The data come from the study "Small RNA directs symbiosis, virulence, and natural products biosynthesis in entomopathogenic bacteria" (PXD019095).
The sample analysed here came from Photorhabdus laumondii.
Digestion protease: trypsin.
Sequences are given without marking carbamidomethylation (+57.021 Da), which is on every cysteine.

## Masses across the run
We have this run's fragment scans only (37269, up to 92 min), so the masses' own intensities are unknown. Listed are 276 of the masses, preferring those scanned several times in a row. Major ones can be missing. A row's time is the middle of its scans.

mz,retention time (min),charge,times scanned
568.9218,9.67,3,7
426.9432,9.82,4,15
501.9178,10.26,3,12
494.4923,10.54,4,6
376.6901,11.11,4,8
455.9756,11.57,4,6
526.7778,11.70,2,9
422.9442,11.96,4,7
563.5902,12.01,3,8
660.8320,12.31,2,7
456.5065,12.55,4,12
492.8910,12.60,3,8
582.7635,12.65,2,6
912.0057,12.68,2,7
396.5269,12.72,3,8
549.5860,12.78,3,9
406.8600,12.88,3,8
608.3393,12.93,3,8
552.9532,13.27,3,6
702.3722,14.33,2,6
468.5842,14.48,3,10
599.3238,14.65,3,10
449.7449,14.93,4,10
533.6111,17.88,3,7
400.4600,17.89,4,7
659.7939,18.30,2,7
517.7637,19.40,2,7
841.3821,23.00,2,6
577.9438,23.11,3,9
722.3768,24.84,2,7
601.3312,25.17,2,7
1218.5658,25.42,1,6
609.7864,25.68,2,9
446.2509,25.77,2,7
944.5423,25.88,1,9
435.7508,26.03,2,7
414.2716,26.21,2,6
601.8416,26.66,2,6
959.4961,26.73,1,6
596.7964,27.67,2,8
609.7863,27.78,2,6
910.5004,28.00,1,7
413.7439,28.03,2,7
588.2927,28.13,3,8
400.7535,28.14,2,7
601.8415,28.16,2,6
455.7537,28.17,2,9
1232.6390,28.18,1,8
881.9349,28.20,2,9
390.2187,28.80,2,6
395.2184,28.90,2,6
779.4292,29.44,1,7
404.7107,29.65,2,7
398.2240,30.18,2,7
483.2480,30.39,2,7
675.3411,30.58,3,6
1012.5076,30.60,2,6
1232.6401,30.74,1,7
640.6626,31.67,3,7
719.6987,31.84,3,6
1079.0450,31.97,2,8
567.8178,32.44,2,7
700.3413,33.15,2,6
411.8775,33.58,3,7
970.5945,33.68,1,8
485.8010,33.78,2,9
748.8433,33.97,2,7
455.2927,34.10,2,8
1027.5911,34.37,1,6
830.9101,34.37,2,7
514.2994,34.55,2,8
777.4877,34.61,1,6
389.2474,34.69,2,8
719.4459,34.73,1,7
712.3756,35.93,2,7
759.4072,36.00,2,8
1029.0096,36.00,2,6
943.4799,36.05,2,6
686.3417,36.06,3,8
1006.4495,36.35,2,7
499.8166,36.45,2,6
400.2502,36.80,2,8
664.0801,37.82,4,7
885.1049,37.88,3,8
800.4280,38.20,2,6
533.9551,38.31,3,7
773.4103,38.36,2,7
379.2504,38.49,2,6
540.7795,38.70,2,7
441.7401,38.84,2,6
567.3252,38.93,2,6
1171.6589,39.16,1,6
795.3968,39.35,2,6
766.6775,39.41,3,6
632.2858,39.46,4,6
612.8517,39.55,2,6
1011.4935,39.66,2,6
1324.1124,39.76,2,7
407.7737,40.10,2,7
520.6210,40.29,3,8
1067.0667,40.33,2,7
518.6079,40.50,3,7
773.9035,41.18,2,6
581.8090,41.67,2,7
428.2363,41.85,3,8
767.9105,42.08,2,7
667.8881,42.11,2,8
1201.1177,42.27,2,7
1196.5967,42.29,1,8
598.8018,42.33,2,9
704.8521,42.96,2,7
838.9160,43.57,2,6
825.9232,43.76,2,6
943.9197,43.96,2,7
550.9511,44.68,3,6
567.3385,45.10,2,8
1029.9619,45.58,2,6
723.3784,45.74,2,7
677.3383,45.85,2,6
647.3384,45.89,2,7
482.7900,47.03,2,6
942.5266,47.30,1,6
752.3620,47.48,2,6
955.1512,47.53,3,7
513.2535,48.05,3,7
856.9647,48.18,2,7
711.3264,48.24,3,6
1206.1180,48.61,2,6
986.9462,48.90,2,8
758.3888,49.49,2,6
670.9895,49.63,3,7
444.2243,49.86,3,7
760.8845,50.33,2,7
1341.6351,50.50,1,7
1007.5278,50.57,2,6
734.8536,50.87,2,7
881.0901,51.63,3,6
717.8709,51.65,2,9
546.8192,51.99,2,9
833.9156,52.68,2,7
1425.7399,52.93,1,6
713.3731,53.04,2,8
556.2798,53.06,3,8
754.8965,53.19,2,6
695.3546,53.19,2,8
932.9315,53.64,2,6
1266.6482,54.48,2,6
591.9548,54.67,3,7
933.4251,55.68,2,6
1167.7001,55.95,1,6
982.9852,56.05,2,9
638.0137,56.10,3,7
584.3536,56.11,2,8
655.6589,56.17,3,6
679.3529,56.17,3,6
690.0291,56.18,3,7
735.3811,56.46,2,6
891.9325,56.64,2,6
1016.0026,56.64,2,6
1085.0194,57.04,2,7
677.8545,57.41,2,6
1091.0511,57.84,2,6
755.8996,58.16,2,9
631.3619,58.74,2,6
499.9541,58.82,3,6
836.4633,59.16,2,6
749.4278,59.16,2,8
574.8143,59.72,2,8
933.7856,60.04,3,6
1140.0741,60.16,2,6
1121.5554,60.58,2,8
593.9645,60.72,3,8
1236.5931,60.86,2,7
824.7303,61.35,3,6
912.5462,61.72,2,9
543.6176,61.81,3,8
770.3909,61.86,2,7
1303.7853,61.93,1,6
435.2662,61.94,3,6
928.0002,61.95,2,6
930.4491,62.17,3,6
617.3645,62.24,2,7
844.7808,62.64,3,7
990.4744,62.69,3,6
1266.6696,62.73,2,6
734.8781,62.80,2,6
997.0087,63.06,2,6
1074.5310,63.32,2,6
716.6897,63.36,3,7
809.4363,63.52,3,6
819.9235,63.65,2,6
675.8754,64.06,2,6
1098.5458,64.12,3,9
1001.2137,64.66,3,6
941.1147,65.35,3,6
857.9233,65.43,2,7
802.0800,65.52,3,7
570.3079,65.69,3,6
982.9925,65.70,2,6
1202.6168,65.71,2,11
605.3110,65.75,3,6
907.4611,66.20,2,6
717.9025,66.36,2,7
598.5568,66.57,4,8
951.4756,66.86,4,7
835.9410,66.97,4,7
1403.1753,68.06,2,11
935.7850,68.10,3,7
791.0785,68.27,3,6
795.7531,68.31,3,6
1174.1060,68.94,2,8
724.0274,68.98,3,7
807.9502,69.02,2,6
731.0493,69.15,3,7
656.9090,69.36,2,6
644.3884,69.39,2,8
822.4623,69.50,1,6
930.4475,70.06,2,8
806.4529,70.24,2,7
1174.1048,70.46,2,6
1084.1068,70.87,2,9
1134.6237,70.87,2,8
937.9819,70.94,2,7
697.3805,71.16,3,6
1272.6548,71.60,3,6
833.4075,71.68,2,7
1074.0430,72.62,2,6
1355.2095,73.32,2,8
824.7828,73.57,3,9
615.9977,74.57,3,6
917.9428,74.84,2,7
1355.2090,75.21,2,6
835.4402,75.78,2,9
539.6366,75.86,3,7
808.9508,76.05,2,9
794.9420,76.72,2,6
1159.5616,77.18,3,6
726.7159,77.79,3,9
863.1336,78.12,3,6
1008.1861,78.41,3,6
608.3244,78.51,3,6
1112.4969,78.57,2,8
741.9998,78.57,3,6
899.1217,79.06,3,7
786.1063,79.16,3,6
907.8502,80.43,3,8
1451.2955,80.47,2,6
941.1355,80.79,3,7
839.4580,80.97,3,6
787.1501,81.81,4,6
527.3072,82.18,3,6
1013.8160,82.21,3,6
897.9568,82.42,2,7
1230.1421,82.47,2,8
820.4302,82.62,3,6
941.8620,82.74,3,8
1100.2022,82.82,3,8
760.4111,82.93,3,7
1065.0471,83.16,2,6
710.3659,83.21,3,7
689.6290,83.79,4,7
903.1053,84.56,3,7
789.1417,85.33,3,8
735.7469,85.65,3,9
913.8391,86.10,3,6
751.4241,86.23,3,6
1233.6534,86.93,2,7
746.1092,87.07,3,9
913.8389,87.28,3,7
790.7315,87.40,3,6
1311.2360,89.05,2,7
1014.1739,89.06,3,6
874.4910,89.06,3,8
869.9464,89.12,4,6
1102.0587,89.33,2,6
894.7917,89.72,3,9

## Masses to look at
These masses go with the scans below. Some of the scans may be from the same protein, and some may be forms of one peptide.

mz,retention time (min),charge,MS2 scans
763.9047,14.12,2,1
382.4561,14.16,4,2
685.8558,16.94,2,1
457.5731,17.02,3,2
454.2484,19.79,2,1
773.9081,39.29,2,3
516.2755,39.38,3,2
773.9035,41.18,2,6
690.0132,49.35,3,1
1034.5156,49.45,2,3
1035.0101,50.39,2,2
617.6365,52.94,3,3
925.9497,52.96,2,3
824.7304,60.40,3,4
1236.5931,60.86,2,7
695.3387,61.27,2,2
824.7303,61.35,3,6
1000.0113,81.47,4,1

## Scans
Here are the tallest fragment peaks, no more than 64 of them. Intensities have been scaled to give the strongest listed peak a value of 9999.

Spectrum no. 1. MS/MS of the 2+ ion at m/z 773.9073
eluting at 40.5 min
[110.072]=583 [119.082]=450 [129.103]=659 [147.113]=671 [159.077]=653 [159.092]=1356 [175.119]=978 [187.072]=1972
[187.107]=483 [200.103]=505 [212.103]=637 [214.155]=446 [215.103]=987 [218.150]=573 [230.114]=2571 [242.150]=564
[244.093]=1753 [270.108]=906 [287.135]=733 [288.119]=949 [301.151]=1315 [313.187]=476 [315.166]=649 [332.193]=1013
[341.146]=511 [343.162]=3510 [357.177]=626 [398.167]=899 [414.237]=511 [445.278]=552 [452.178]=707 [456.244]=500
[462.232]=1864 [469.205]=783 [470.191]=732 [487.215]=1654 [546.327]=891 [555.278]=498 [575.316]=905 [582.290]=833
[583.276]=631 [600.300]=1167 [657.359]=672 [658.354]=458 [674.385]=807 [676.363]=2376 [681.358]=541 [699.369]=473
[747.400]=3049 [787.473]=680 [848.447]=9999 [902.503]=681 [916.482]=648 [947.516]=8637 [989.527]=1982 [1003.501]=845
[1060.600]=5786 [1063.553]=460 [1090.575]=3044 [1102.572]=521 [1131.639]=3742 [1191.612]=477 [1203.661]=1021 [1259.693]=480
Proposed peptides:
1) GETQALVTATLGTER (99%)
Labelled peaks: 175.12 y1 | 462.23 y4 | 575.32 y5 | 676.36 y6 | 747.40 y7 | 848.45 y8 | 947.52 y9 | 1060.60 y10 | 1131.64 y11 | 1259.69 y12 | 187.07 b2 | 288.12 b3 | 487.22 b5 | 600.30 b6 | 699.37 b7 | 287.14 y2-17 | 658.35 y6-18 | 270.11 b3-18 | 398.17 b4-18 | 469.21 b5-18 | 470.19 b5-17 | 582.29 b6-18 | 583.28 b6-17 | 681.36 b7-18 | 159.08 a2 | 200.10 internal QA | 212.10 internal TQ-18 | 230.11 internal TQ | 301.15 internal TQA | 313.19 internal QAL | 414.24 internal TQAL
Probably mixed in: VDQLTSDIQTLNAK (2+, m/z 773.41): 147.11 y1 | 215.10 b2 | 218.15 y2 | 332.19 y3 | 343.16 b3 | 445.28 y4 | 456.24 b4 | 546.33 y5 | 674.39 y6 | 787.47 y7 | 902.50 y8 | 989.53 y9 | 1090.58 y10 | 1203.66 y11

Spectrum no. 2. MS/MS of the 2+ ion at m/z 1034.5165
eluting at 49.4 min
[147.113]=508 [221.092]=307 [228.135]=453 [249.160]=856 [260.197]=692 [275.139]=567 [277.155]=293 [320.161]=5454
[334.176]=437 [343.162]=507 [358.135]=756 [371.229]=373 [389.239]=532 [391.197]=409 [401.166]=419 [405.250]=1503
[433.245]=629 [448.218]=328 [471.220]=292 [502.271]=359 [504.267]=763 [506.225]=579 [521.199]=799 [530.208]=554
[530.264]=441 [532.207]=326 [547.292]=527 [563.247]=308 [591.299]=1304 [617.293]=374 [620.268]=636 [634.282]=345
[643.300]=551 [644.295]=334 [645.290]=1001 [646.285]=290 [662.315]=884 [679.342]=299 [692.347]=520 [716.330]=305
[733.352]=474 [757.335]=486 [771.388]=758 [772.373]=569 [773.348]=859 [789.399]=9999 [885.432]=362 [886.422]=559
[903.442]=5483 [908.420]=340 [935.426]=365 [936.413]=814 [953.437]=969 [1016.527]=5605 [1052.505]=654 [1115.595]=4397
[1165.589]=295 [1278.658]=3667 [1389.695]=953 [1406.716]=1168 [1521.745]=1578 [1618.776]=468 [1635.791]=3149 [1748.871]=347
Proposed peptides:
1) VGYINDQYVLNPTSDELK (99%)
Labelled peaks: 147.11 y1 | 260.20 y2 | 389.24 y3 | 504.27 y4 | 591.30 y5 | 692.35 y6 | 789.40 y7 | 903.44 y8 | 1016.53 y9 | 1115.60 y10 | 1278.66 y11 | 1406.72 y12 | 1521.75 y13 | 1635.79 y14 | 1748.87 y15 | 320.16 b3 | 433.25 b4 | 547.29 b5 | 662.32 b6 | 953.44 b8 | 1052.51 b9 | 1165.59 b10 | 371.23 y3-18 | 771.39 y7-18 | 885.43 y8-18 | 886.42 y8-17 | 1389.70 y12-17 | 530.26 b5-17 | 645.29 b6-17 | 773.35 b7-17 | 935.43 b8-18 | 936.41 b8-17 | 405.25 a4 | 221.09 internal GY | 228.14 internal IN | 249.16 internal YI-28 | 277.16 internal YI | 334.18 internal GYI | 343.16 internal IND | 358.14 internal NDQ | 391.20 internal YIN | 401.17 internal PTSD | 448.22 internal GYIN | 471.22 internal INDQ | 506.23 internal YIND | 521.20 internal NDQY | 530.21 internal PTSDE | 643.30 internal PTSDEL | 644.30 internal PTSDEL iso1 | 646.29 b6-17 iso1

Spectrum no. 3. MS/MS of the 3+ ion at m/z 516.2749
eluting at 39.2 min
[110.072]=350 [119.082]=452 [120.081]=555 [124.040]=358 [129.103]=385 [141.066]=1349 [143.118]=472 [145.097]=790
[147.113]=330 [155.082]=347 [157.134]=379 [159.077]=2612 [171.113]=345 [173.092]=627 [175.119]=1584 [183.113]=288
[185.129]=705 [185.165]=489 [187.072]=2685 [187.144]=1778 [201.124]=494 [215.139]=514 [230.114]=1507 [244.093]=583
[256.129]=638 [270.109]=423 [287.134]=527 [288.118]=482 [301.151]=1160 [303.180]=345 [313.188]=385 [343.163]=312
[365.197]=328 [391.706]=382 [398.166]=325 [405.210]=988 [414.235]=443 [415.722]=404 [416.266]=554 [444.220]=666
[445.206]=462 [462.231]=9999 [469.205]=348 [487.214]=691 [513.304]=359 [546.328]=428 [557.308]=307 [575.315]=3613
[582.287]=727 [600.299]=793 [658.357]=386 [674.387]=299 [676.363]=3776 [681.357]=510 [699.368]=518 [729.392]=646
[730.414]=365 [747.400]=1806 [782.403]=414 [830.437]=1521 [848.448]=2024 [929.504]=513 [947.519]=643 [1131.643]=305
The same neutral mass as scan 1, at another charge. Shared peaks include scan 1's y1, y4, y5, y6, y7, y8, y9 and y11.
Proposed peptides:
1) GETQALVTATLGTER (99%)
Labelled peaks: 175.12 y1 | 405.21 y3 | 462.23 y4 | 575.32 y5 | 676.36 y6 | 747.40 y7 | 848.45 y8 | 947.52 y9 | 1131.64 y11 | 187.07 b2 | 288.12 b3 | 487.21 b5 | 600.30 b6 | 699.37 b7 | 287.13 y2-17 | 444.22 y4-18 | 445.21 y4-17 | 557.31 y5-18 | 658.36 y6-18 | 729.39 y7-18 | 365.20 y7-18^2 | 830.44 y8-18 | 415.72 y8-18^2 | 929.50 y9-18 | 270.11 b3-18 | 398.17 b4-18 | 469.21 b5-18 | 582.29 b6-18 | 681.36 b7-18 | 782.40 b8-18 | 159.08 a2 | 143.12 internal LG-28 | 145.10 internal TA-28 | 155.08 internal TA-18 | 157.13 internal AL-28 | 171.11 internal LG | 173.09 internal TA | 183.11 internal VT-18 | 185.13 internal AL | 187.14 internal TL-28 | 201.12 internal VT | 215.14 internal TL | 230.11 internal TQ | 301.15 internal TQA | 313.19 internal QAL | 414.24 internal TQAL

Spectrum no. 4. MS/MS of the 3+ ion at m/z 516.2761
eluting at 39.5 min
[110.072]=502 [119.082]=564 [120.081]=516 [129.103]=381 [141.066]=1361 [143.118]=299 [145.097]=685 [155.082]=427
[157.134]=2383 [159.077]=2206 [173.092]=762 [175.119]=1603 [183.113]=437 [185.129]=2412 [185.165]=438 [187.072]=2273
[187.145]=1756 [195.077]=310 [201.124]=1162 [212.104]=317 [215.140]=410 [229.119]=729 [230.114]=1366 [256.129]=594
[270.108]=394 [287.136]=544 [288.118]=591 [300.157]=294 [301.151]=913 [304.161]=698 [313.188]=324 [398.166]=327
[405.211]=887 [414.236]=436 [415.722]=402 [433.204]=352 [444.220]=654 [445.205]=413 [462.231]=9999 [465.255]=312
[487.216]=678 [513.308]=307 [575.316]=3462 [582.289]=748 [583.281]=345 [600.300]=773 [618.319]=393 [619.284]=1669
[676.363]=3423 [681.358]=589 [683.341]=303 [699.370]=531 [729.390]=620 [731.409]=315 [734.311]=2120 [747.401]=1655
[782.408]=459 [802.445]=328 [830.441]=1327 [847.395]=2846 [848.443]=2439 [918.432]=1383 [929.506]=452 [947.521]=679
The same precursor as scan 3 and at about the same time. The peaks in common include scan 3's y1, y3, y4, y5, y6, y7, y8 and y9.
Proposed peptides:
1) GETQALVTATLGTER (99%)
Labelled peaks: 175.12 y1 | 304.16 y2 | 405.21 y3 | 462.23 y4 | 575.32 y5 | 676.36 y6 | 747.40 y7 | 848.44 y8 | 947.52 y9 | 187.07 b2 | 288.12 b3 | 487.22 b5 | 600.30 b6 | 699.37 b7 | 287.14 y2-17 | 444.22 y4-18 | 445.21 y4-17 | 729.39 y7-18 | 830.44 y8-18 | 415.72 y8-18^2 | 929.51 y9-18 | 465.26 y9-18^2 | 270.11 b3-18 | 398.17 b4-18 | 582.29 b6-18 | 681.36 b7-18 | 782.41 b8-18 | 159.08 a2 | 145.10 internal TA-28 | 155.08 internal TA-18 | 157.13 internal AL-28 | 173.09 internal TA | 183.11 internal VT-18 | 185.13 internal AL | 187.15 internal TL-28 | 201.12 internal VT | 212.10 internal TQ-18 | 215.14 internal TL | 230.11 internal TQ | 301.15 internal TQA | 313.19 internal QAL | 414.24 internal TQAL

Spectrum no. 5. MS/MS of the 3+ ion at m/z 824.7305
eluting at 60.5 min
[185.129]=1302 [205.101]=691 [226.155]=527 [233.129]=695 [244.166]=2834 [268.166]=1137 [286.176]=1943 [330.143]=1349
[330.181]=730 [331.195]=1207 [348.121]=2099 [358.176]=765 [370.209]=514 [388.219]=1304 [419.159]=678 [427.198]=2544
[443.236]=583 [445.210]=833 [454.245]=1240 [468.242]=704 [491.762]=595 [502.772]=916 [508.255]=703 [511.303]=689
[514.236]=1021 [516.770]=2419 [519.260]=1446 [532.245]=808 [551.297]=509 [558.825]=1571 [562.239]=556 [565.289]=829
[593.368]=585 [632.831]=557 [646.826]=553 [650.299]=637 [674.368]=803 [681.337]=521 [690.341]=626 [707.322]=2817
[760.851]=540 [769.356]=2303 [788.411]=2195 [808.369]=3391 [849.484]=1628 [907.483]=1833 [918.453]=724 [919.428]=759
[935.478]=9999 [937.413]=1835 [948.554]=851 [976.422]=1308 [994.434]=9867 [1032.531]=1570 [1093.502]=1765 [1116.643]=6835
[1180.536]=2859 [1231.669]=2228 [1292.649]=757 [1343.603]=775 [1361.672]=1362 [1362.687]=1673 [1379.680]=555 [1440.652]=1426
Proposed peptides:
1) FLLHYNFPPYSVGETGMMGSPK (99%)
Labelled peaks: 244.17 y2 | 331.20 y3 | 388.22 y4 | 519.26 y5 | 650.30 y6 | 707.32 y7 | 808.37 y8 | 937.41 y9 | 994.43 y10 | 1093.50 y11 | 1180.54 y12 | 1343.60 y13 | 1440.65 y14 | 769.36 y15^2 | 511.30 b4 | 674.37 b5 | 788.41 b6 | 935.48 b7 | 468.24 b7^2 | 1032.53 b8 | 516.77 b8^2 | 1292.65 b10 | 646.83 b10^2 | 1379.68 b11 | 690.34 b11^2 | 226.16 y2-18 | 370.21 y4-18 | 976.42 y10-18 | 918.45 b7-17 | 508.26 b8-17^2 | 1361.67 b11-18 | 681.34 b11-18^2 | 907.48 a7 | 358.18 internal PPY | 419.16 internal ETGM | 445.21 internal PPYS | 562.24 internal HYNF | 1362.69 b11-18 iso1

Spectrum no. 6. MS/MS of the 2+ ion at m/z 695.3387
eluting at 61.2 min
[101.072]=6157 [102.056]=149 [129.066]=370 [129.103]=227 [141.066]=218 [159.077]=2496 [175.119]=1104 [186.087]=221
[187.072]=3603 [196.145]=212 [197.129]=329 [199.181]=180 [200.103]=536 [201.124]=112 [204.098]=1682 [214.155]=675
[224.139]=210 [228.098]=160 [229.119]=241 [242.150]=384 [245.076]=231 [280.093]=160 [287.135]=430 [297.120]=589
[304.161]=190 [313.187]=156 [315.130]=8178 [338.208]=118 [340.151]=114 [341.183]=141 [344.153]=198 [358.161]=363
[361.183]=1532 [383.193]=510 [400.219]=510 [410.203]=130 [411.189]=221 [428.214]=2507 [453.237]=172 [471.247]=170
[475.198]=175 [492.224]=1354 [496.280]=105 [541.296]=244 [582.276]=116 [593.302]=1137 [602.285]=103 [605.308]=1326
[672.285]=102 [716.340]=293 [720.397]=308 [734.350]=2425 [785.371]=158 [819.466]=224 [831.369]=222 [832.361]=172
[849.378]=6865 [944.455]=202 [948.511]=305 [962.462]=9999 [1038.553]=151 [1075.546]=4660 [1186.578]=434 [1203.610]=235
Proposed peptides:
1) DAQIIDELMGER (99%)
Labelled peaks: 175.12 y1 | 304.16 y2 | 361.18 y3 | 492.22 y4 | 605.31 y5 | 734.35 y6 | 849.38 y7 | 962.46 y8 | 1075.55 y9 | 1203.61 y10 | 187.07 b2 | 315.13 b3 | 428.21 b4 | 541.30 b5 | 785.37 b7 | 344.15 y3-17 | 475.20 y4-17 | 716.34 y6-18 | 831.37 y7-18 | 944.46 y8-18 | 1186.58 y10-17 | 593.30 y10-18^2 | 297.12 b3-18 | 410.20 b4-18 | 411.19 b4-17 | 159.08 a2 | 287.14 a3 | 400.22 a4 | 200.10 internal AQ | 201.12 internal ID-28 | 214.16 internal QI-28 | 229.12 internal ID | 242.15 internal QI | 245.08 internal DE | 313.19 internal AQI | 340.15 internal IDE-18 | 358.16 internal IDE | 471.25 internal IIDE | 101.07 imm Q | 102.06 imm E | 832.36 y7-18 iso1
Probably mixed in: IKVPDIGADEVEVTEIMVK (3+, m/z 695.71): 720.40 y6 | 819.47 y7 | 948.51 y8 | 1038.55 b10

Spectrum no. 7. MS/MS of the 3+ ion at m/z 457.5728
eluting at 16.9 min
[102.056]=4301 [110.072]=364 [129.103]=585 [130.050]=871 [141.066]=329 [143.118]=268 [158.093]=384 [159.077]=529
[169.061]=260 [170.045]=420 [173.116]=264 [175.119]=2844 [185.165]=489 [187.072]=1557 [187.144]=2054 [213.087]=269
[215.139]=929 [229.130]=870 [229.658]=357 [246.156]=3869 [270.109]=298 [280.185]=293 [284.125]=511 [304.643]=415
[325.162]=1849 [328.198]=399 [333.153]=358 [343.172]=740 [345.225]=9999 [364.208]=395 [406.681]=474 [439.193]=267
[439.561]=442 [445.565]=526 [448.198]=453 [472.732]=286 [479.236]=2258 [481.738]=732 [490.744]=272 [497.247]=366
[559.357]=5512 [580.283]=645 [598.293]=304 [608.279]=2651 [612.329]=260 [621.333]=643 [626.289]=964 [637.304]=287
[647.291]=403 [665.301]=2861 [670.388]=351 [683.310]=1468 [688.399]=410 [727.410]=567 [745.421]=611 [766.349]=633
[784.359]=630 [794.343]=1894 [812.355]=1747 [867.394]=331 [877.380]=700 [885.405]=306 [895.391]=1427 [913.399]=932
Proposed peptides:
1) EGRPGEGETLVAR (99%)
Labelled peaks: 175.12 y1 | 246.16 y2 | 345.23 y3 | 173.12 y3^2 | 229.66 y4^2 | 559.36 y5 | 280.19 y5^2 | 688.40 y6 | 745.42 y7 | 621.33 y12^2 | 187.07 b2 | 343.17 b3 | 497.25 b5 | 626.29 b6 | 683.31 b7 | 812.36 b8 | 406.68 b8^2 | 913.40 b9 | 158.09 y1-17 | 229.13 y2-17 | 328.20 y3-17 | 670.39 y6-18 | 727.41 y7-18 | 364.21 y7-18^2 | 612.33 y12-18^2 | 169.06 b2-18 | 325.16 b3-18 | 479.24 b5-18 | 608.28 b6-18 | 304.64 b6-18^2 | 665.30 b7-18 | 333.15 b7-18^2 | 794.34 b8-18 | 895.39 b9-18 | 448.20 b9-18^2 | 102.06 a1 | 159.08 a2 | 598.29 a6 | 784.36 a8 | 885.41 a9 | 187.14 internal TL-28 | 215.14 internal TL | 284.13 internal PGE

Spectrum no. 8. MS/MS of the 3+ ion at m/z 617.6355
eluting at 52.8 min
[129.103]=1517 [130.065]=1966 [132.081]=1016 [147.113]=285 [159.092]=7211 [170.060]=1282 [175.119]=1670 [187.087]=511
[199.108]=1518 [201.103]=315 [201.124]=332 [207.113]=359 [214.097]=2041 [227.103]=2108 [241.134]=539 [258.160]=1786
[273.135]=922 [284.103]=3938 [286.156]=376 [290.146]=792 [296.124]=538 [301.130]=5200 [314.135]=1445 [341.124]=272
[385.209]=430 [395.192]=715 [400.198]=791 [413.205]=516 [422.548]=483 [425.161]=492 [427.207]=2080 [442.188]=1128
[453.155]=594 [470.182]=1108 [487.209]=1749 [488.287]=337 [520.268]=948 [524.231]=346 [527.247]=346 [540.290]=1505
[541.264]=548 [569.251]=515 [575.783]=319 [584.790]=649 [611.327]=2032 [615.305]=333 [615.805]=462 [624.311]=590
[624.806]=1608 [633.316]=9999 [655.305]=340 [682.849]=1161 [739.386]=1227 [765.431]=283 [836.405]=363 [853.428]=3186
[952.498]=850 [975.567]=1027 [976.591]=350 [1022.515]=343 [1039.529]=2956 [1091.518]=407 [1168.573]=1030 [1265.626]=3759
Proposed peptides:
1) WNWVPESVNQALHDR (99%)
Labelled peaks: 175.12 y1 | 290.15 y2 | 427.21 y3 | 540.29 y4 | 611.33 y5 | 739.39 y6 | 853.43 y7 | 952.50 y8 | 1039.53 y9 | 520.27 y9^2 | 1168.57 y10 | 584.79 y10^2 | 1265.63 y11 | 633.32 y11^2 | 682.85 y12^2 | 301.13 b2 | 487.21 b3 | 836.41 y7-17 | 575.78 y10-18^2 | 624.31 y11-18^2 | 624.81 y11-17^2 | 284.10 b2-17 | 470.18 b3-17 | 569.25 b4-17 | 273.14 a2 | 199.11 internal PE-28 | 227.10 internal PE | 258.16 internal WV-28 | 286.16 internal WV | 296.12 internal PES-18 | 314.14 internal PES | 400.20 internal NWV | 413.21 internal VPES | 527.25 internal PESVN | 655.31 internal PESVNQ | 159.09 imm W

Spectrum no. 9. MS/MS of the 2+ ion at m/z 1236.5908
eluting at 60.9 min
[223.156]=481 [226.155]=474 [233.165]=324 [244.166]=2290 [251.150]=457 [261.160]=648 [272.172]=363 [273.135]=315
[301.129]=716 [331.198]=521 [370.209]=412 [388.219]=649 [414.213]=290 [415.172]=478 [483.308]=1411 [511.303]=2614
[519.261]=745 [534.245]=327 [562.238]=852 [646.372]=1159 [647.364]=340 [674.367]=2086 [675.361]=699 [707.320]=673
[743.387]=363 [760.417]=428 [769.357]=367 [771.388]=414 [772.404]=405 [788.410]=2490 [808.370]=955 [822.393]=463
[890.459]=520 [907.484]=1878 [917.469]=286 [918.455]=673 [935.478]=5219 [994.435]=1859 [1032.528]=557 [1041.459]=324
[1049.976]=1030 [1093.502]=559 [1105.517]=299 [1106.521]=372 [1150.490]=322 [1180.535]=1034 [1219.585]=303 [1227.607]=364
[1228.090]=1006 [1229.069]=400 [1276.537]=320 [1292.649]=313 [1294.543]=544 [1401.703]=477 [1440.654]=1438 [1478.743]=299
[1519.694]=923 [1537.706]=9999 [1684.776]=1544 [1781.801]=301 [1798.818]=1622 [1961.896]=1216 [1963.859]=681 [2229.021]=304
The same neutral mass as scan 5, in a different charge state and at about the same time. The peaks in common include that scan's y5, y7, y8, y10, y11, y12, y14 and y15^2.
Proposed peptides:
1) FLLHYNFPPYSVGETGMMGSPK (99%)
Labelled peaks: 244.17 y2 | 331.20 y3 | 388.22 y4 | 519.26 y5 | 707.32 y7 | 808.37 y8 | 994.44 y10 | 1093.50 y11 | 1180.54 y12 | 1440.65 y14 | 1537.71 y15 | 769.36 y15^2 | 1684.78 y16 | 1798.82 y17 | 1961.90 y18 | 1049.98 y19^2 | 1106.52 y20^2 | 261.16 b2 | 511.30 b4 | 674.37 b5 | 788.41 b6 | 935.48 b7 | 1032.53 b8 | 1292.65 b10 | 1478.74 b12 | 2229.02 b20 | 226.16 y2-18 | 370.21 y4-18 | 1519.69 y15-18 | 1781.80 y17-17 | 1041.46 y19-17^2 | 771.39 b6-17 | 917.47 b7-18 | 918.46 b7-17 | 233.17 a2 | 483.31 a4 | 646.37 a5 | 760.42 a6 | 907.48 a7 | 1228.09 parent-17^2 | 223.16 internal LH-28 | 251.15 internal LH | 273.14 internal HY-28 | 301.13 internal HY | 414.21 internal LHY | 415.17 internal HYN | 562.24 internal HYNF | 675.36 b5 iso1

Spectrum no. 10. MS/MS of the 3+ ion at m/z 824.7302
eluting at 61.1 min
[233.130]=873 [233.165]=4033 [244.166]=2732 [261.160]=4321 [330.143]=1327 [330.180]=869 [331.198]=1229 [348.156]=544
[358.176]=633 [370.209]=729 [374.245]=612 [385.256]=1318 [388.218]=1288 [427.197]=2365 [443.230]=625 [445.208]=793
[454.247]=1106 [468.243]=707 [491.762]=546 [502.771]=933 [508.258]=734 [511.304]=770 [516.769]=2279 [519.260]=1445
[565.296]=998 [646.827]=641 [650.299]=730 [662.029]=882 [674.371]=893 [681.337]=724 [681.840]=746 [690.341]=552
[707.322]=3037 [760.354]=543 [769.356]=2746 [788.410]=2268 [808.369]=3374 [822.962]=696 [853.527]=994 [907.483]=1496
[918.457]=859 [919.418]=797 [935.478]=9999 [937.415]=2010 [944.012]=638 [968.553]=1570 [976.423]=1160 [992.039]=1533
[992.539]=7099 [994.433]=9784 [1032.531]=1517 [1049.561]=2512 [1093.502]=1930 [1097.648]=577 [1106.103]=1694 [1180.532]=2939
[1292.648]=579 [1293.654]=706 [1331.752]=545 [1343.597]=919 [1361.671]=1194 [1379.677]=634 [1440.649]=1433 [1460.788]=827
Same precursor as scan 5. The peaks in common include scan 5's y8, y9, y10, y11, y12, y13, y14 and y15^2.
Proposed peptides:
1) FLLHYNFPPYSVGETGMMGSPK (99%)
Labelled peaks: 244.17 y2 | 331.20 y3 | 388.22 y4 | 519.26 y5 | 650.30 y6 | 707.32 y7 | 808.37 y8 | 937.42 y9 | 994.43 y10 | 1093.50 y11 | 1180.53 y12 | 1343.60 y13 | 1440.65 y14 | 769.36 y15^2 | 261.16 b2 | 374.25 b3 | 511.30 b4 | 674.37 b5 | 788.41 b6 | 935.48 b7 | 468.24 b7^2 | 1032.53 b8 | 516.77 b8^2 | 565.30 b9^2 | 1292.65 b10 | 646.83 b10^2 | 1379.68 b11 | 690.34 b11^2 | 370.21 y4-18 | 976.42 y10-18 | 760.35 y15-18^2 | 918.46 b7-17 | 508.26 b8-17^2 | 1361.67 b11-18 | 681.34 b11-18^2 | 233.17 a2 | 907.48 a7 | 330.14 internal PYS-18 | 348.16 internal PYS | 358.18 internal PPY | 445.21 internal PPYS | 681.84 b11-18^2 iso1 | 1293.65 b10 iso1

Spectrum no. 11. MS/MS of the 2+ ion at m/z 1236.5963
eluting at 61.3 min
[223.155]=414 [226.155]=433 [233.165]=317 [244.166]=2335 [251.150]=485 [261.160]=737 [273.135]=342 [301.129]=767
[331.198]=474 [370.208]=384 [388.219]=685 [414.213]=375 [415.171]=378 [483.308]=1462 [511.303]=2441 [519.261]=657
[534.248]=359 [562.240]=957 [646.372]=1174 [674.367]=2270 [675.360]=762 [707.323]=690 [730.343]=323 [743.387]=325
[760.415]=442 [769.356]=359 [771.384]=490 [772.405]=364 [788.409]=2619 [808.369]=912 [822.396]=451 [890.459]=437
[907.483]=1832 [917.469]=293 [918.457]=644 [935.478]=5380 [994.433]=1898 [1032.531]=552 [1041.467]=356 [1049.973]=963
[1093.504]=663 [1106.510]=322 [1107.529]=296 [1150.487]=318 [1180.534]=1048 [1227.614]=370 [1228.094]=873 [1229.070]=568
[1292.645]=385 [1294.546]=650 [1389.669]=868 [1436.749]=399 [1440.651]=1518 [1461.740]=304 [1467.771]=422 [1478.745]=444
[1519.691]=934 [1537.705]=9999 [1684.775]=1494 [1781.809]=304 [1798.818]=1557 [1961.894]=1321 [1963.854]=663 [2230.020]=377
The same neutral mass as scan 5, at another charge. The peaks in common include scan 5's y5, y7, y8, y10, y11, y12, y14 and y15^2.
Proposed peptides:
1) FLLHYNFPPYSVGETGMMGSPK (99%)
Labelled peaks: 244.17 y2 | 331.20 y3 | 388.22 y4 | 519.26 y5 | 707.32 y7 | 808.37 y8 | 994.43 y10 | 1093.50 y11 | 1180.53 y12 | 1440.65 y14 | 1537.71 y15 | 769.36 y15^2 | 1684.78 y16 | 1798.82 y17 | 1961.89 y18 | 1049.97 y19^2 | 1106.51 y20^2 | 261.16 b2 | 511.30 b4 | 674.37 b5 | 788.41 b6 | 935.48 b7 | 1032.53 b8 | 1292.65 b10 | 1478.75 b12 | 226.16 y2-18 | 370.21 y4-18 | 1519.69 y15-18 | 1041.47 y19-17^2 | 771.38 b6-17 | 917.47 b7-18 | 918.46 b7-17 | 233.17 a2 | 483.31 a4 | 646.37 a5 | 760.42 a6 | 907.48 a7 | 223.16 internal LH-28 | 251.15 internal LH | 273.14 internal HY-28 | 301.13 internal HY | 414.21 internal LHY | 415.17 internal HYN | 562.24 internal HYNF | 675.36 b5 iso1

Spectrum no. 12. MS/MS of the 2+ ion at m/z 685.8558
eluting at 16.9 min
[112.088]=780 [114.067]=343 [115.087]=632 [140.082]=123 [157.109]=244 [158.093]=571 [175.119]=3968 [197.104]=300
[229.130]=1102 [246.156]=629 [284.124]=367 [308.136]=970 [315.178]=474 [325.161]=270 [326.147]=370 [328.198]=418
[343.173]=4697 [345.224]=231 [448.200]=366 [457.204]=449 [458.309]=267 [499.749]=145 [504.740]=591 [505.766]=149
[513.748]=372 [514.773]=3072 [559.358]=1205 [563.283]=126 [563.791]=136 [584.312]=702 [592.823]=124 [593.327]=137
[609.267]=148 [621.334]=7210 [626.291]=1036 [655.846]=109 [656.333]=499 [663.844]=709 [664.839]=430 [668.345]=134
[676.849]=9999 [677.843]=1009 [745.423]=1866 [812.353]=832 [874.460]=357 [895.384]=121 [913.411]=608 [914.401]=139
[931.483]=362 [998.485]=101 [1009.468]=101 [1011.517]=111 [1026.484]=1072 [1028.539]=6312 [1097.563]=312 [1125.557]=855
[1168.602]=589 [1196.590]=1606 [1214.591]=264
The same neutral mass as scan 7, at another charge and at about the same time. Shared peaks include that scan's b6, b8, y1, y2, y3, y5, y7 and y12^2.
Proposed peptides:
1) EGRPGEGETLVAR (99%)
Labelled peaks: 175.12 y1 | 246.16 y2 | 345.22 y3 | 458.31 y4 | 559.36 y5 | 745.42 y7 | 874.46 y8 | 931.48 y9 | 1028.54 y10 | 514.77 y10^2 | 592.82 y11^2 | 621.33 y12^2 | 343.17 b3 | 626.29 b6 | 812.35 b8 | 457.20 b9^2 | 1026.48 b10 | 513.75 b10^2 | 1125.56 b11 | 563.28 b11^2 | 1196.59 b12 | 157.11 y1-18 | 158.09 y1-17 | 229.13 y2-17 | 328.20 y3-17 | 1011.52 y10-17 | 505.77 y10-18^2 | 584.31 y11-17^2 | 325.16 b3-18 | 326.15 b3-17 | 609.27 b6-17 | 895.38 b9-18 | 448.20 b9-18^2 | 1009.47 b10-17 | 504.74 b10-18^2 | 315.18 a3 | 998.49 a10 | 1097.56 a11 | 1168.60 a12 | 676.85 parent-18^2 | 284.12 internal PGE | 112.09 imm R-17 | 563.79 b11^2 iso1 | 593.33 y11^2 iso1

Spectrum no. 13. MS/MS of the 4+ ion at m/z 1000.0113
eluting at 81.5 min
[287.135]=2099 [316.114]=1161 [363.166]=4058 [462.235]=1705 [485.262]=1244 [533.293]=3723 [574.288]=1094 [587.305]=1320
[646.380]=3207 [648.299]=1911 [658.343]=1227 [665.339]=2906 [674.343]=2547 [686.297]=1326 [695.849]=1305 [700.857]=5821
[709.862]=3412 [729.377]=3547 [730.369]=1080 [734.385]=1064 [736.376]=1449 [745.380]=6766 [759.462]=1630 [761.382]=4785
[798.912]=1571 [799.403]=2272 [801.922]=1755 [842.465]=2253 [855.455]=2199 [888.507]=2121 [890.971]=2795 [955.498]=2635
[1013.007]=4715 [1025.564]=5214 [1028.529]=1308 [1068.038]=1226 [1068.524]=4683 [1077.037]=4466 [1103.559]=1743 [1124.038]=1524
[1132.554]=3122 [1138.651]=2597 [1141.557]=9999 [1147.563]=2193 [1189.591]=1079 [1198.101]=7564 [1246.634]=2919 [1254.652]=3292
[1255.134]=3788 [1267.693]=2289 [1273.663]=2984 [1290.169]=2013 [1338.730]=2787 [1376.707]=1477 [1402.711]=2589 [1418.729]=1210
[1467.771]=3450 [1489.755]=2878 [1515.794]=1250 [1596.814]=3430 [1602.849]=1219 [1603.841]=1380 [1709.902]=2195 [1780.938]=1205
Proposed peptides:
1) YAQVDAIKEEVTAALLEQDEALEEAEIHEILGSLEK (99%)
Labelled peaks: 533.29 y5 | 646.38 y6 | 759.46 y7 | 888.51 y8 | 1025.56 y9 | 1138.65 y10 | 1267.69 y11 | 1338.73 y12 | 1467.77 y13 | 734.39 y13^2 | 1596.81 y14 | 798.91 y14^2 | 1709.90 y15 | 855.46 y15^2 | 1780.94 y16 | 890.97 y16^2 | 955.50 y17^2 | 1013.01 y18^2 | 1077.04 y19^2 | 1141.56 y20^2 | 1198.10 y21^2 | 1254.65 y22^2 | 1290.17 y23^2 | 363.17 b3 | 462.24 b4 | 648.30 b6 | 761.38 b7 | 1147.56 b10 | 574.29 b10^2 | 1246.63 b11 | 674.34 b12^2 | 1418.73 b13 | 709.86 b13^2 | 1489.76 b14 | 745.38 b14^2 | 1602.85 b15 | 801.92 b15^2 | 1068.04 y19-18^2 | 1068.52 y19-17^2 | 1132.55 y20-18^2 | 1189.59 y21-17^2 | 665.34 b12-18^2 | 700.86 b13-18^2 | 736.38 b14-18^2 | 316.11 internal DEA | 799.40 y14^2 iso1 | 1255.13 y22^2 iso1 | 1603.84 b15 iso1

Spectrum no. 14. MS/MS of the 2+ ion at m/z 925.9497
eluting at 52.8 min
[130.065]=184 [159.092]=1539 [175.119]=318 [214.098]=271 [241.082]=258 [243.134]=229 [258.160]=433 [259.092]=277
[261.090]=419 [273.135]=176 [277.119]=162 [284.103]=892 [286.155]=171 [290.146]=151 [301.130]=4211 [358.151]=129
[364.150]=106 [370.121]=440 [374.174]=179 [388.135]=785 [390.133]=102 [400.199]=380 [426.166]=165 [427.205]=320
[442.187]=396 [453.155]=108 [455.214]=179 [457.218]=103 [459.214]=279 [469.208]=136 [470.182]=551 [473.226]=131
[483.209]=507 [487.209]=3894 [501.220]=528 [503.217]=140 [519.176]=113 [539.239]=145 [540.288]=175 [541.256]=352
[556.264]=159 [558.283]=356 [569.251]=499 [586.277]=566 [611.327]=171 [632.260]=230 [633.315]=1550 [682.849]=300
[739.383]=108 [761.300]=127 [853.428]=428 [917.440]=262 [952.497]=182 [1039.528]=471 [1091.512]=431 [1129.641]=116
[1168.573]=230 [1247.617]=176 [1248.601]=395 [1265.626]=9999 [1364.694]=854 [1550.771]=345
Same neutral mass as scan 8, in a different charge state and at about the same time. Recurring here: that scan's y6, y7, y8, y9, y10, y11, y11^2 and y12^2.
Proposed peptides:
1) WNWVPESVNQALHDR (99%)
Labelled peaks: 175.12 y1 | 290.15 y2 | 427.21 y3 | 540.29 y4 | 611.33 y5 | 739.38 y6 | 853.43 y7 | 952.50 y8 | 1039.53 y9 | 1168.57 y10 | 1265.63 y11 | 633.32 y11^2 | 1364.69 y12 | 682.85 y12^2 | 1550.77 y13 | 301.13 b2 | 487.21 b3 | 586.28 b4 | 1247.62 y11-18 | 1248.60 y11-17 | 284.10 b2-17 | 470.18 b3-17 | 569.25 b4-17 | 273.14 a2 | 459.21 a3 | 558.28 a4 | 917.44 parent-17^2 | 258.16 internal WV-28 | 286.16 internal WV | 400.20 internal NWV | 159.09 imm W

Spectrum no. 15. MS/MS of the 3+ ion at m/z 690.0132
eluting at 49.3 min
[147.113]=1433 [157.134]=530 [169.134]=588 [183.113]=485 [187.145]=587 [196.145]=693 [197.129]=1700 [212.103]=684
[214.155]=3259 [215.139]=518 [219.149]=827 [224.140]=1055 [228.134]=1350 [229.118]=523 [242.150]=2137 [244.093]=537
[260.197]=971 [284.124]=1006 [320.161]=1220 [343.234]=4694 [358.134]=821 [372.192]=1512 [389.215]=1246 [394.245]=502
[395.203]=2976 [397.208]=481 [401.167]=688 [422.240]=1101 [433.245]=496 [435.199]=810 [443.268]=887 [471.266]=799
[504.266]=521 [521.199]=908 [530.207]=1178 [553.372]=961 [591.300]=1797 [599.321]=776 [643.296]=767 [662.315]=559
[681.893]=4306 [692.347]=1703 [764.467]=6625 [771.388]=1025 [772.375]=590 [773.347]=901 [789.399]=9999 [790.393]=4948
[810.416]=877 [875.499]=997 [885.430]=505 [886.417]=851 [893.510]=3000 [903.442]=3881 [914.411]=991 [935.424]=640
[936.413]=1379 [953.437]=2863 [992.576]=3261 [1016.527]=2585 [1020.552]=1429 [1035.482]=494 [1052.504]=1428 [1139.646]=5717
The same neutral mass as scan 2, in a different charge state and at about the same time. The peaks in common include scan 2's y1, y2, y4, y5, y6, y7, y8 and y9.
Proposed peptides:
1) VGYINDQYVLNPTSDELK (99%)
Labelled peaks: 147.11 y1 | 260.20 y2 | 504.27 y4 | 591.30 y5 | 692.35 y6 | 789.40 y7 | 395.20 y7^2 | 903.44 y8 | 1016.53 y9 | 320.16 b3 | 433.25 b4 | 662.32 b6 | 953.44 b8 | 1052.50 b9 | 771.39 y7-18 | 885.43 y8-18 | 886.42 y8-17 | 773.35 b7-17 | 935.42 b8-18 | 936.41 b8-17 | 1035.48 b9-17 | 212.10 internal NP | 228.13 internal IN | 244.09 internal DQ | 358.13 internal NDQ | 401.17 internal PTSD | 521.20 internal NDQY | 530.21 internal PTSDE | 643.30 internal PTSDEL | 790.39 y7 iso1
Probably mixed in: QLFVEPNPIPVK (2+, m/z 690.90): 242.15 b2 | 343.23 y3 | 389.22 b3 | 553.37 y5 | 764.47 y7 | 893.51 y8 | 992.58 y9 | 1139.65 y10

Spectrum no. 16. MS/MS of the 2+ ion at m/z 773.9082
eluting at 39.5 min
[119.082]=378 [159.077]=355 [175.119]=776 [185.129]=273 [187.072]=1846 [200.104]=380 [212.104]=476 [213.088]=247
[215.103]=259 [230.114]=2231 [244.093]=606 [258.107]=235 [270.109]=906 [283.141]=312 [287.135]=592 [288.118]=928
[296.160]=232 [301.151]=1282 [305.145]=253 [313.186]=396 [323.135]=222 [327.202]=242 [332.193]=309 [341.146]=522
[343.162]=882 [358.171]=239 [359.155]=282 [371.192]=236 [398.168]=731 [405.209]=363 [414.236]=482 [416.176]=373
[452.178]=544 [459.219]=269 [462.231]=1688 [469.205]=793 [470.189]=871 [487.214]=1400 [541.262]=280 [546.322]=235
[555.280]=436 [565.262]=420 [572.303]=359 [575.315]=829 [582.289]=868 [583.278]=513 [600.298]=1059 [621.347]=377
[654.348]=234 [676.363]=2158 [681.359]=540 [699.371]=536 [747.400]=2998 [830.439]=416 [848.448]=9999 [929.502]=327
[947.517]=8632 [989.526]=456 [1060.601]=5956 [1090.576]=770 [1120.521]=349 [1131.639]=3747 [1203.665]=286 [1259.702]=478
Same neutral mass as scan 3, in a different charge state and at about the same time. Shared peaks include that scan's y3, y4, y5, y6, y7, y8, y9 and y11.
Proposed peptides:
1) GETQALVTATLGTER (99%)
Labelled peaks: 175.12 y1 | 405.21 y3 | 462.23 y4 | 575.32 y5 | 676.36 y6 | 747.40 y7 | 848.45 y8 | 947.52 y9 | 1060.60 y10 | 1131.64 y11 | 1259.70 y12 | 187.07 b2 | 288.12 b3 | 416.18 b4 | 487.21 b5 | 600.30 b6 | 699.37 b7 | 287.14 y2-17 | 830.44 y8-18 | 929.50 y9-18 | 621.35 y12-18^2 | 270.11 b3-18 | 398.17 b4-18 | 469.21 b5-18 | 470.19 b5-17 | 582.29 b6-18 | 583.28 b6-17 | 681.36 b7-18 | 159.08 a2 | 459.22 a5 | 572.30 a6 | 185.13 internal AL | 200.10 internal QA | 212.10 internal TQ-18 | 230.11 internal TQ | 283.14 internal TQA-18 | 301.15 internal TQA | 313.19 internal QAL | 341.15 internal ETQ-18 | 359.16 internal ETQ | 414.24 internal TQAL
Probably mixed in: VDQLTSDIQTLNAK (2+, m/z 773.41): 215.10 b2 | 332.19 y3 | 343.16 b3 | 546.32 y5 | 989.53 y9 | 1090.58 y10 | 1203.67 y11

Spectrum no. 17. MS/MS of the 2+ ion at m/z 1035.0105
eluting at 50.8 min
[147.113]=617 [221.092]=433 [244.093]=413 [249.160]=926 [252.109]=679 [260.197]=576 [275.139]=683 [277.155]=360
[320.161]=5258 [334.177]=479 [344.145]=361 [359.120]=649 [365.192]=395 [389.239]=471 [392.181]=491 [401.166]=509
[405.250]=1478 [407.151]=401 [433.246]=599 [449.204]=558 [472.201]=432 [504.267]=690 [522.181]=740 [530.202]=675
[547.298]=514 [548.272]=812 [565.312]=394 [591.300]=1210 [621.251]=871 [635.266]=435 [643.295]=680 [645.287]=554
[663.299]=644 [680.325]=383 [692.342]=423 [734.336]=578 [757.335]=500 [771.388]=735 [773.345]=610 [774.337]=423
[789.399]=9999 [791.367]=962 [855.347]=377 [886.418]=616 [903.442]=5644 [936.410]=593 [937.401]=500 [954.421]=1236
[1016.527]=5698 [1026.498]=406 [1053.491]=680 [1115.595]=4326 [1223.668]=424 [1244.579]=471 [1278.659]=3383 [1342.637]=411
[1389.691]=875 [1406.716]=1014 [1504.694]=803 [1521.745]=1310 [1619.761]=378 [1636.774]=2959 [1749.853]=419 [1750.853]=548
Compared with scan 2, this peptide measures about 0.99 Da heavier. The peaks in common include that scan's y6, y7, y8, y9, y10, y11, y12 and y13. Shifted by that mass: that scan's b5 to 548.27, b6 to 663.30, b8 to 954.42, b9 to 1053.49, y14 to 1636.77.
Proposed peptides:
1) VGYIN[Deamidated]DQYVLNPTSDELK (99%)
Labelled peaks: 147.11 y1 | 260.20 y2 | 389.24 y3 | 504.27 y4 | 591.30 y5 | 692.34 y6 | 789.40 y7 | 903.44 y8 | 1016.53 y9 | 1115.60 y10 | 1278.66 y11 | 1406.72 y12 | 1521.75 y13 | 1636.77 y14 | 1749.85 y15 | 320.16 b3 | 433.25 b4 | 548.27 b5 | 663.30 b6 | 954.42 b8 | 1053.49 b9 | 771.39 y7-18 | 886.42 y8-17 | 1389.69 y12-17 | 645.29 b6-18 | 773.35 b7-18 | 774.34 b7-17 | 936.41 b8-18 | 937.40 b8-17 | 405.25 a4 | 1026.50 parent-17^2 | 221.09 internal GY | 244.09 internal DQ | 249.16 internal YI-28 | 277.16 internal YI | 334.18 internal GYI | 344.15 internal IN[Deamidated]D | 359.12 internal N[Deamidated]DQ | 392.18 internal YIN[Deamidated] | 401.17 internal PTSD | 407.15 internal DQY | 449.20 internal GYIN[Deamidated] | 472.20 internal IN[Deamidated]DQ | 522.18 internal N[Deamidated]DQY | 530.20 internal PTSDE | 643.30 internal PTSDEL | 1750.85 y15 iso1

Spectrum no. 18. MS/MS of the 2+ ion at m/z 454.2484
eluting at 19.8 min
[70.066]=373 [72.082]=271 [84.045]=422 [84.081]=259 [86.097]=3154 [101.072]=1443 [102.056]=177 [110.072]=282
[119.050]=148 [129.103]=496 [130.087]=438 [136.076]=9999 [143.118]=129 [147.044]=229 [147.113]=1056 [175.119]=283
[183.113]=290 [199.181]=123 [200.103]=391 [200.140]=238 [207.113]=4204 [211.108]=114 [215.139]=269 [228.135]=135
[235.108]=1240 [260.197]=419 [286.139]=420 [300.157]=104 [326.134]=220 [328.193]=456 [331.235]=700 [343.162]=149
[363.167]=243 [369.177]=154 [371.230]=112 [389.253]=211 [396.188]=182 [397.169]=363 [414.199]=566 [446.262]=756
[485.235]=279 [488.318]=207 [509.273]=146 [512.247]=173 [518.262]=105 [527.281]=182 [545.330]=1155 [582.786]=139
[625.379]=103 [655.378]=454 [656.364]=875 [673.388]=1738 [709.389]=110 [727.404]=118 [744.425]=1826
Proposed peptides:
1) YAQVDAIK (99%)
Labelled peaks: 147.11 y1 | 260.20 y2 | 331.24 y3 | 446.26 y4 | 545.33 y5 | 673.39 y6 | 744.43 y7 | 235.11 b2 | 363.17 b3 | 129.10 y1-18 | 130.09 y1-17 | 655.38 y6-18 | 656.36 y6-17 | 328.19 y6-18^2 | 727.40 y7-17 | 207.11 a2 | 200.10 internal AQ | 200.14 internal QV-28 | 228.14 internal QV | 286.14 internal VDA | 300.16 internal DAI | 343.16 internal QVD | 414.20 internal AQVD | 72.08 imm V | 84.05 imm Q-17 | 84.08 imm K-17 | 86.10 imm L/I | 101.07 imm Q | 136.08 imm Y

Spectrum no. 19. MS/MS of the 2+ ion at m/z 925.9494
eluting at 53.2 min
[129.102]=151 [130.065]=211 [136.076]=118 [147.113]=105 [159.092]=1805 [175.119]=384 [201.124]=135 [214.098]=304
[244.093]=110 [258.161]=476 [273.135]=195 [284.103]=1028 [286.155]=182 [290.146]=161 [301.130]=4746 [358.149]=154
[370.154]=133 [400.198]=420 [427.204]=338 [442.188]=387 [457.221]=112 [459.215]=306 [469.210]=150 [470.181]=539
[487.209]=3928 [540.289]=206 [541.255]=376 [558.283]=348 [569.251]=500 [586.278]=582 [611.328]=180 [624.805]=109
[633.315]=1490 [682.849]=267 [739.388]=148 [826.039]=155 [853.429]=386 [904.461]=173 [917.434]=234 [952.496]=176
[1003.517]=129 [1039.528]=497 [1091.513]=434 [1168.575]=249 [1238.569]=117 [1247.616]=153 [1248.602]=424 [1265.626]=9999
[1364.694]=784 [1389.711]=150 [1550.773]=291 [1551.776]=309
The same neutral mass as scan 8, in a different charge state and at about the same time. Shared peaks include that scan's y6, y7, y8, y9, y10, y11, y11^2 and y12^2.
Proposed peptides:
1) WNWVPESVNQALHDR (99%)
Labelled peaks: 175.12 y1 | 290.15 y2 | 427.20 y3 | 540.29 y4 | 611.33 y5 | 739.39 y6 | 853.43 y7 | 952.50 y8 | 1039.53 y9 | 1168.58 y10 | 1265.63 y11 | 633.32 y11^2 | 1364.69 y12 | 682.85 y12^2 | 1550.77 y13 | 301.13 b2 | 487.21 b3 | 586.28 b4 | 1247.62 y11-18 | 1248.60 y11-17 | 624.81 y11-17^2 | 284.10 b2-17 | 470.18 b3-17 | 569.25 b4-17 | 273.14 a2 | 459.22 a3 | 558.28 a4 | 917.43 parent-17^2 | 258.16 internal WV-28 | 286.16 internal WV | 400.20 internal NWV | 159.09 imm W | 1551.78 y13 iso1

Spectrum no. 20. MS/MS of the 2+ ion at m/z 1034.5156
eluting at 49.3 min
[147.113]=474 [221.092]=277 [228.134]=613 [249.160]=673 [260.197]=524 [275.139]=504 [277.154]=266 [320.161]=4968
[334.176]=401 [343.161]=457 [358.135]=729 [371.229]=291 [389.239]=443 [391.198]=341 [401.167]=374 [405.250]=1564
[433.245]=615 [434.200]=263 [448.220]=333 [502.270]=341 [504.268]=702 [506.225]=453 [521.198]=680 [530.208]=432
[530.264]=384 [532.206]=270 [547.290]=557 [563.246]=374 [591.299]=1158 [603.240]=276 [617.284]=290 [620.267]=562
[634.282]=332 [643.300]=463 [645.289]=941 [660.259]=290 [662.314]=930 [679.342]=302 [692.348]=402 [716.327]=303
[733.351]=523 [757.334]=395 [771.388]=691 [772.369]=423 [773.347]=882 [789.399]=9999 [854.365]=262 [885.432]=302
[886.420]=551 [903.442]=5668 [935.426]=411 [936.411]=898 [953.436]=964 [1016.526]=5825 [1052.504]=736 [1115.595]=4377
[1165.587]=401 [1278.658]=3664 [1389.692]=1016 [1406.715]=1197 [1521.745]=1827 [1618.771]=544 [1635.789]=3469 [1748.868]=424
Same neutral mass as scan 15, at another charge and at about the same time. The peaks in common include that scan's y1, y2, y4, y5, y6, y7, y8 and y9.
Proposed peptides:
1) VGYINDQYVLNPTSDELK (99%)
Labelled peaks: 147.11 y1 | 260.20 y2 | 389.24 y3 | 504.27 y4 | 591.30 y5 | 692.35 y6 | 789.40 y7 | 903.44 y8 | 1016.53 y9 | 1115.60 y10 | 1278.66 y11 | 1406.72 y12 | 1521.75 y13 | 1635.79 y14 | 1748.87 y15 | 320.16 b3 | 433.25 b4 | 547.29 b5 | 662.31 b6 | 953.44 b8 | 1052.50 b9 | 1165.59 b10 | 371.23 y3-18 | 771.39 y7-18 | 885.43 y8-18 | 886.42 y8-17 | 1389.69 y12-17 | 1618.77 y14-17 | 530.26 b5-17 | 645.29 b6-17 | 772.37 b7-18 | 773.35 b7-17 | 935.43 b8-18 | 936.41 b8-17 | 405.25 a4 | 221.09 internal GY | 228.13 internal IN | 249.16 internal YI-28 | 277.15 internal YI | 334.18 internal GYI | 343.16 internal IND | 358.14 internal NDQ | 391.20 internal YIN | 401.17 internal PTSD | 448.22 internal GYIN | 506.23 internal YIND | 521.20 internal NDQY | 530.21 internal PTSDE | 643.30 internal PTSDEL

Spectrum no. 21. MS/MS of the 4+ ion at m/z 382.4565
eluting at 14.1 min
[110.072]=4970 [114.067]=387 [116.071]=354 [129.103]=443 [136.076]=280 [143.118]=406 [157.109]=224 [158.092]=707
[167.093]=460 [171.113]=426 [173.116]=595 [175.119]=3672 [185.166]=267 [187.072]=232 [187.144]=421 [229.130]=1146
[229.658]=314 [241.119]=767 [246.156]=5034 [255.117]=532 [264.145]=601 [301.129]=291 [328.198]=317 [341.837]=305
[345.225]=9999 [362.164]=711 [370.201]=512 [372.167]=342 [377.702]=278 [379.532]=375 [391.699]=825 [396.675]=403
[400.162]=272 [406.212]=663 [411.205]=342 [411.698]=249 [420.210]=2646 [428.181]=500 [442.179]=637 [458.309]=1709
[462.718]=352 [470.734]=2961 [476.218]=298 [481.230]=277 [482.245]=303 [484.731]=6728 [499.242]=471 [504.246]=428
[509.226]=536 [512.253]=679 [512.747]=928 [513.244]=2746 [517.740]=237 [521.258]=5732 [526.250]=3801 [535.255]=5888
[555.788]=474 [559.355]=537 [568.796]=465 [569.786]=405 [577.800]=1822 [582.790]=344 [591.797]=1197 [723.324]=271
Compared with scan 12, this peptide measures about 156.10 Da heavier. Shared peaks include that scan's y1, y2, y3, y4 and y5. Moved by the same mass, divided by the ion's charge: scan 12's b9^2 to 535.26 (b10^2 here), b10^2 to 591.80 (b11^2 here).
Proposed peptides:
1) REGRPGEGETLVAR (99%)
Labelled peaks: 175.12 y1 | 246.16 y2 | 345.23 y3 | 173.12 y3^2 | 458.31 y4 | 229.66 y4^2 | 559.36 y5 | 391.70 b7^2 | 420.21 b8^2 | 484.73 b9^2 | 535.26 b10^2 | 591.80 b11^2 | 157.11 y1-18 | 158.09 y1-17 | 229.13 y2-17 | 328.20 y3-17 | 482.25 b4-17 | 411.21 b8-18^2 | 411.70 b8-17^2 | 476.22 b9-17^2 | 526.25 b10-18^2 | 582.79 b11-18^2 | 143.12 internal VA-28 | 171.11 internal VA | 187.07 internal EG

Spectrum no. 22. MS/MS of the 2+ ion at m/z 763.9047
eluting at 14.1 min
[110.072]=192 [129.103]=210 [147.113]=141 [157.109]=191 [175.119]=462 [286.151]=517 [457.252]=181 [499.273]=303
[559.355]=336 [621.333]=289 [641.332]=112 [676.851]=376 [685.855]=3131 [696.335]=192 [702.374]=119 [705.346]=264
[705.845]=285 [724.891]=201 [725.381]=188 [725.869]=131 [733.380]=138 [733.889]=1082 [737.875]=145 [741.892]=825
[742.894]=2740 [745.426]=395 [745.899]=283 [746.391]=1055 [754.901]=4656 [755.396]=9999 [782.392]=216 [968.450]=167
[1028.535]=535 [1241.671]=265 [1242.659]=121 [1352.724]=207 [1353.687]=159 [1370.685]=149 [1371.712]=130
Compared with scan 12, the neutral mass is about 156.10 Da heavier. Recurring here: scan 12's y1, y5, y7, y10 and y12^2. Moved by the same mass, divided by the ion's charge: scan 12's b3 to 499.27 (b4 here), b6 to 782.39 (b7 here), b8 to 968.45 (b9 here), b11^2 to 641.33 (b12^2 here).
Proposed peptides:
1) REGRPGEGETLVAR (99%)
Labelled peaks: 175.12 y1 | 559.36 y5 | 745.43 y7 | 1028.54 y10 | 1241.67 y12 | 621.33 y12^2 | 685.86 y13^2 | 286.15 b2 | 499.27 b4 | 782.39 b7 | 968.45 b9 | 641.33 b12^2 | 676.85 b13^2 | 157.11 y1-18 | 1353.69 y13-17 | 754.90 parent-18^2 | 755.40 parent-17^2 | 1242.66 y12 iso1

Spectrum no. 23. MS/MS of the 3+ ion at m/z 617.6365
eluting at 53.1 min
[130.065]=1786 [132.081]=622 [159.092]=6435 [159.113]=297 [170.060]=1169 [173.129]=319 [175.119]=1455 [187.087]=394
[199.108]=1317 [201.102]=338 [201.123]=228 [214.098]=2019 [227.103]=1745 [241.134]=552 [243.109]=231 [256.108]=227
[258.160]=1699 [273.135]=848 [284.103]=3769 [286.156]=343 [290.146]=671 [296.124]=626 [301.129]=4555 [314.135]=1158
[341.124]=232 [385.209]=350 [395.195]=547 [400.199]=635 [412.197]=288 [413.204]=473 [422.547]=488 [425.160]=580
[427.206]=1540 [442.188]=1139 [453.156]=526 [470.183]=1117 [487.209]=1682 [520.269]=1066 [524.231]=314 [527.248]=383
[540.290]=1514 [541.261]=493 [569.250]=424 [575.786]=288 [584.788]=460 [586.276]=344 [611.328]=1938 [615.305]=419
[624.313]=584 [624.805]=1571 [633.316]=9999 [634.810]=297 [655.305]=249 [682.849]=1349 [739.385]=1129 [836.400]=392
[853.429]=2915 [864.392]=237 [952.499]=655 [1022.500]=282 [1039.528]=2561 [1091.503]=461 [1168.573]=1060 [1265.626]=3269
The same neutral mass as scan 14, at another charge and at about the same time. The peaks in common include scan 14's y6, y7, y8, y9, y10, y11, y11^2 and y12^2.
Proposed peptides:
1) WNWVPESVNQALHDR (99%)
Labelled peaks: 175.12 y1 | 290.15 y2 | 427.21 y3 | 540.29 y4 | 611.33 y5 | 739.39 y6 | 853.43 y7 | 952.50 y8 | 1039.53 y9 | 520.27 y9^2 | 1168.57 y10 | 584.79 y10^2 | 1265.63 y11 | 633.32 y11^2 | 682.85 y12^2 | 301.13 b2 | 487.21 b3 | 586.28 b4 | 836.40 y7-17 | 1022.50 y9-17 | 575.79 y10-18^2 | 624.31 y11-18^2 | 624.81 y11-17^2 | 284.10 b2-17 | 470.18 b3-17 | 569.25 b4-17 | 273.14 a2 | 199.11 internal PE-28 | 227.10 internal PE | 243.11 internal NQ | 258.16 internal WV-28 | 286.16 internal WV | 296.12 internal PES-18 | 314.14 internal PES | 400.20 internal NWV | 413.20 internal VPES | 527.25 internal PESVN | 655.31 internal PESVNQ | 159.09 imm W

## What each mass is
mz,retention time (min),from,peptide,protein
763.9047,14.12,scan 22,REGRPGEGETLVAR,pnp
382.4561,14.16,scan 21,REGRPGEGETLVAR,pnp
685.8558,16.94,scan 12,EGRPGEGETLVAR,pnp
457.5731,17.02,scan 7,EGRPGEGETLVAR,pnp
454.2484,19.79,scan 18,YAQVDAIK,pnp
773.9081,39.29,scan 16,GETQALVTATLGTER,pnp
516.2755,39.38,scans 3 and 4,GETQALVTATLGTER,pnp
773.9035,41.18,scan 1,GETQALVTATLGTER,pnp
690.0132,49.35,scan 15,VGYINDQYVLNPTSDELK,pnp
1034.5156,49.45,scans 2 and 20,VGYINDQYVLNPTSDELK,pnp
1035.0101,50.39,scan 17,VGYIN[Deamidated]DQYVLNPTSDELK,pnp
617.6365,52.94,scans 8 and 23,WNWVPESVNQALHDR,pnp
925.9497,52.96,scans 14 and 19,WNWVPESVNQALHDR,pnp
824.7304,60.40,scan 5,FLLHYNFPPYSVGETGMMGSPK,pnp
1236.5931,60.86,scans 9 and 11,FLLHYNFPPYSVGETGMMGSPK,pnp
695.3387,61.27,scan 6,DAQIIDELMGER,pnp
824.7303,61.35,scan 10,FLLHYNFPPYSVGETGMMGSPK,pnp
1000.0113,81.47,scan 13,YAQVDAIKEEVTAALLEQDEALEEAEIHEILGSLEK,pnp

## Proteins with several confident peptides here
- Scans 1, 2, 3, 4, 5, 6, 7, 8, 9, 10, 11, 12, 13, 14, 15, 16, 17, 18, 19, 20, 21, 22 and 23: 9 peptides of Polyribonucleotide nucleotidyltransferase (pnp, Q7MYZ0). These scans cover residues 80-93, 154-171, 231-245, 267-302, 346-372 and 376-397 of its 709 residues.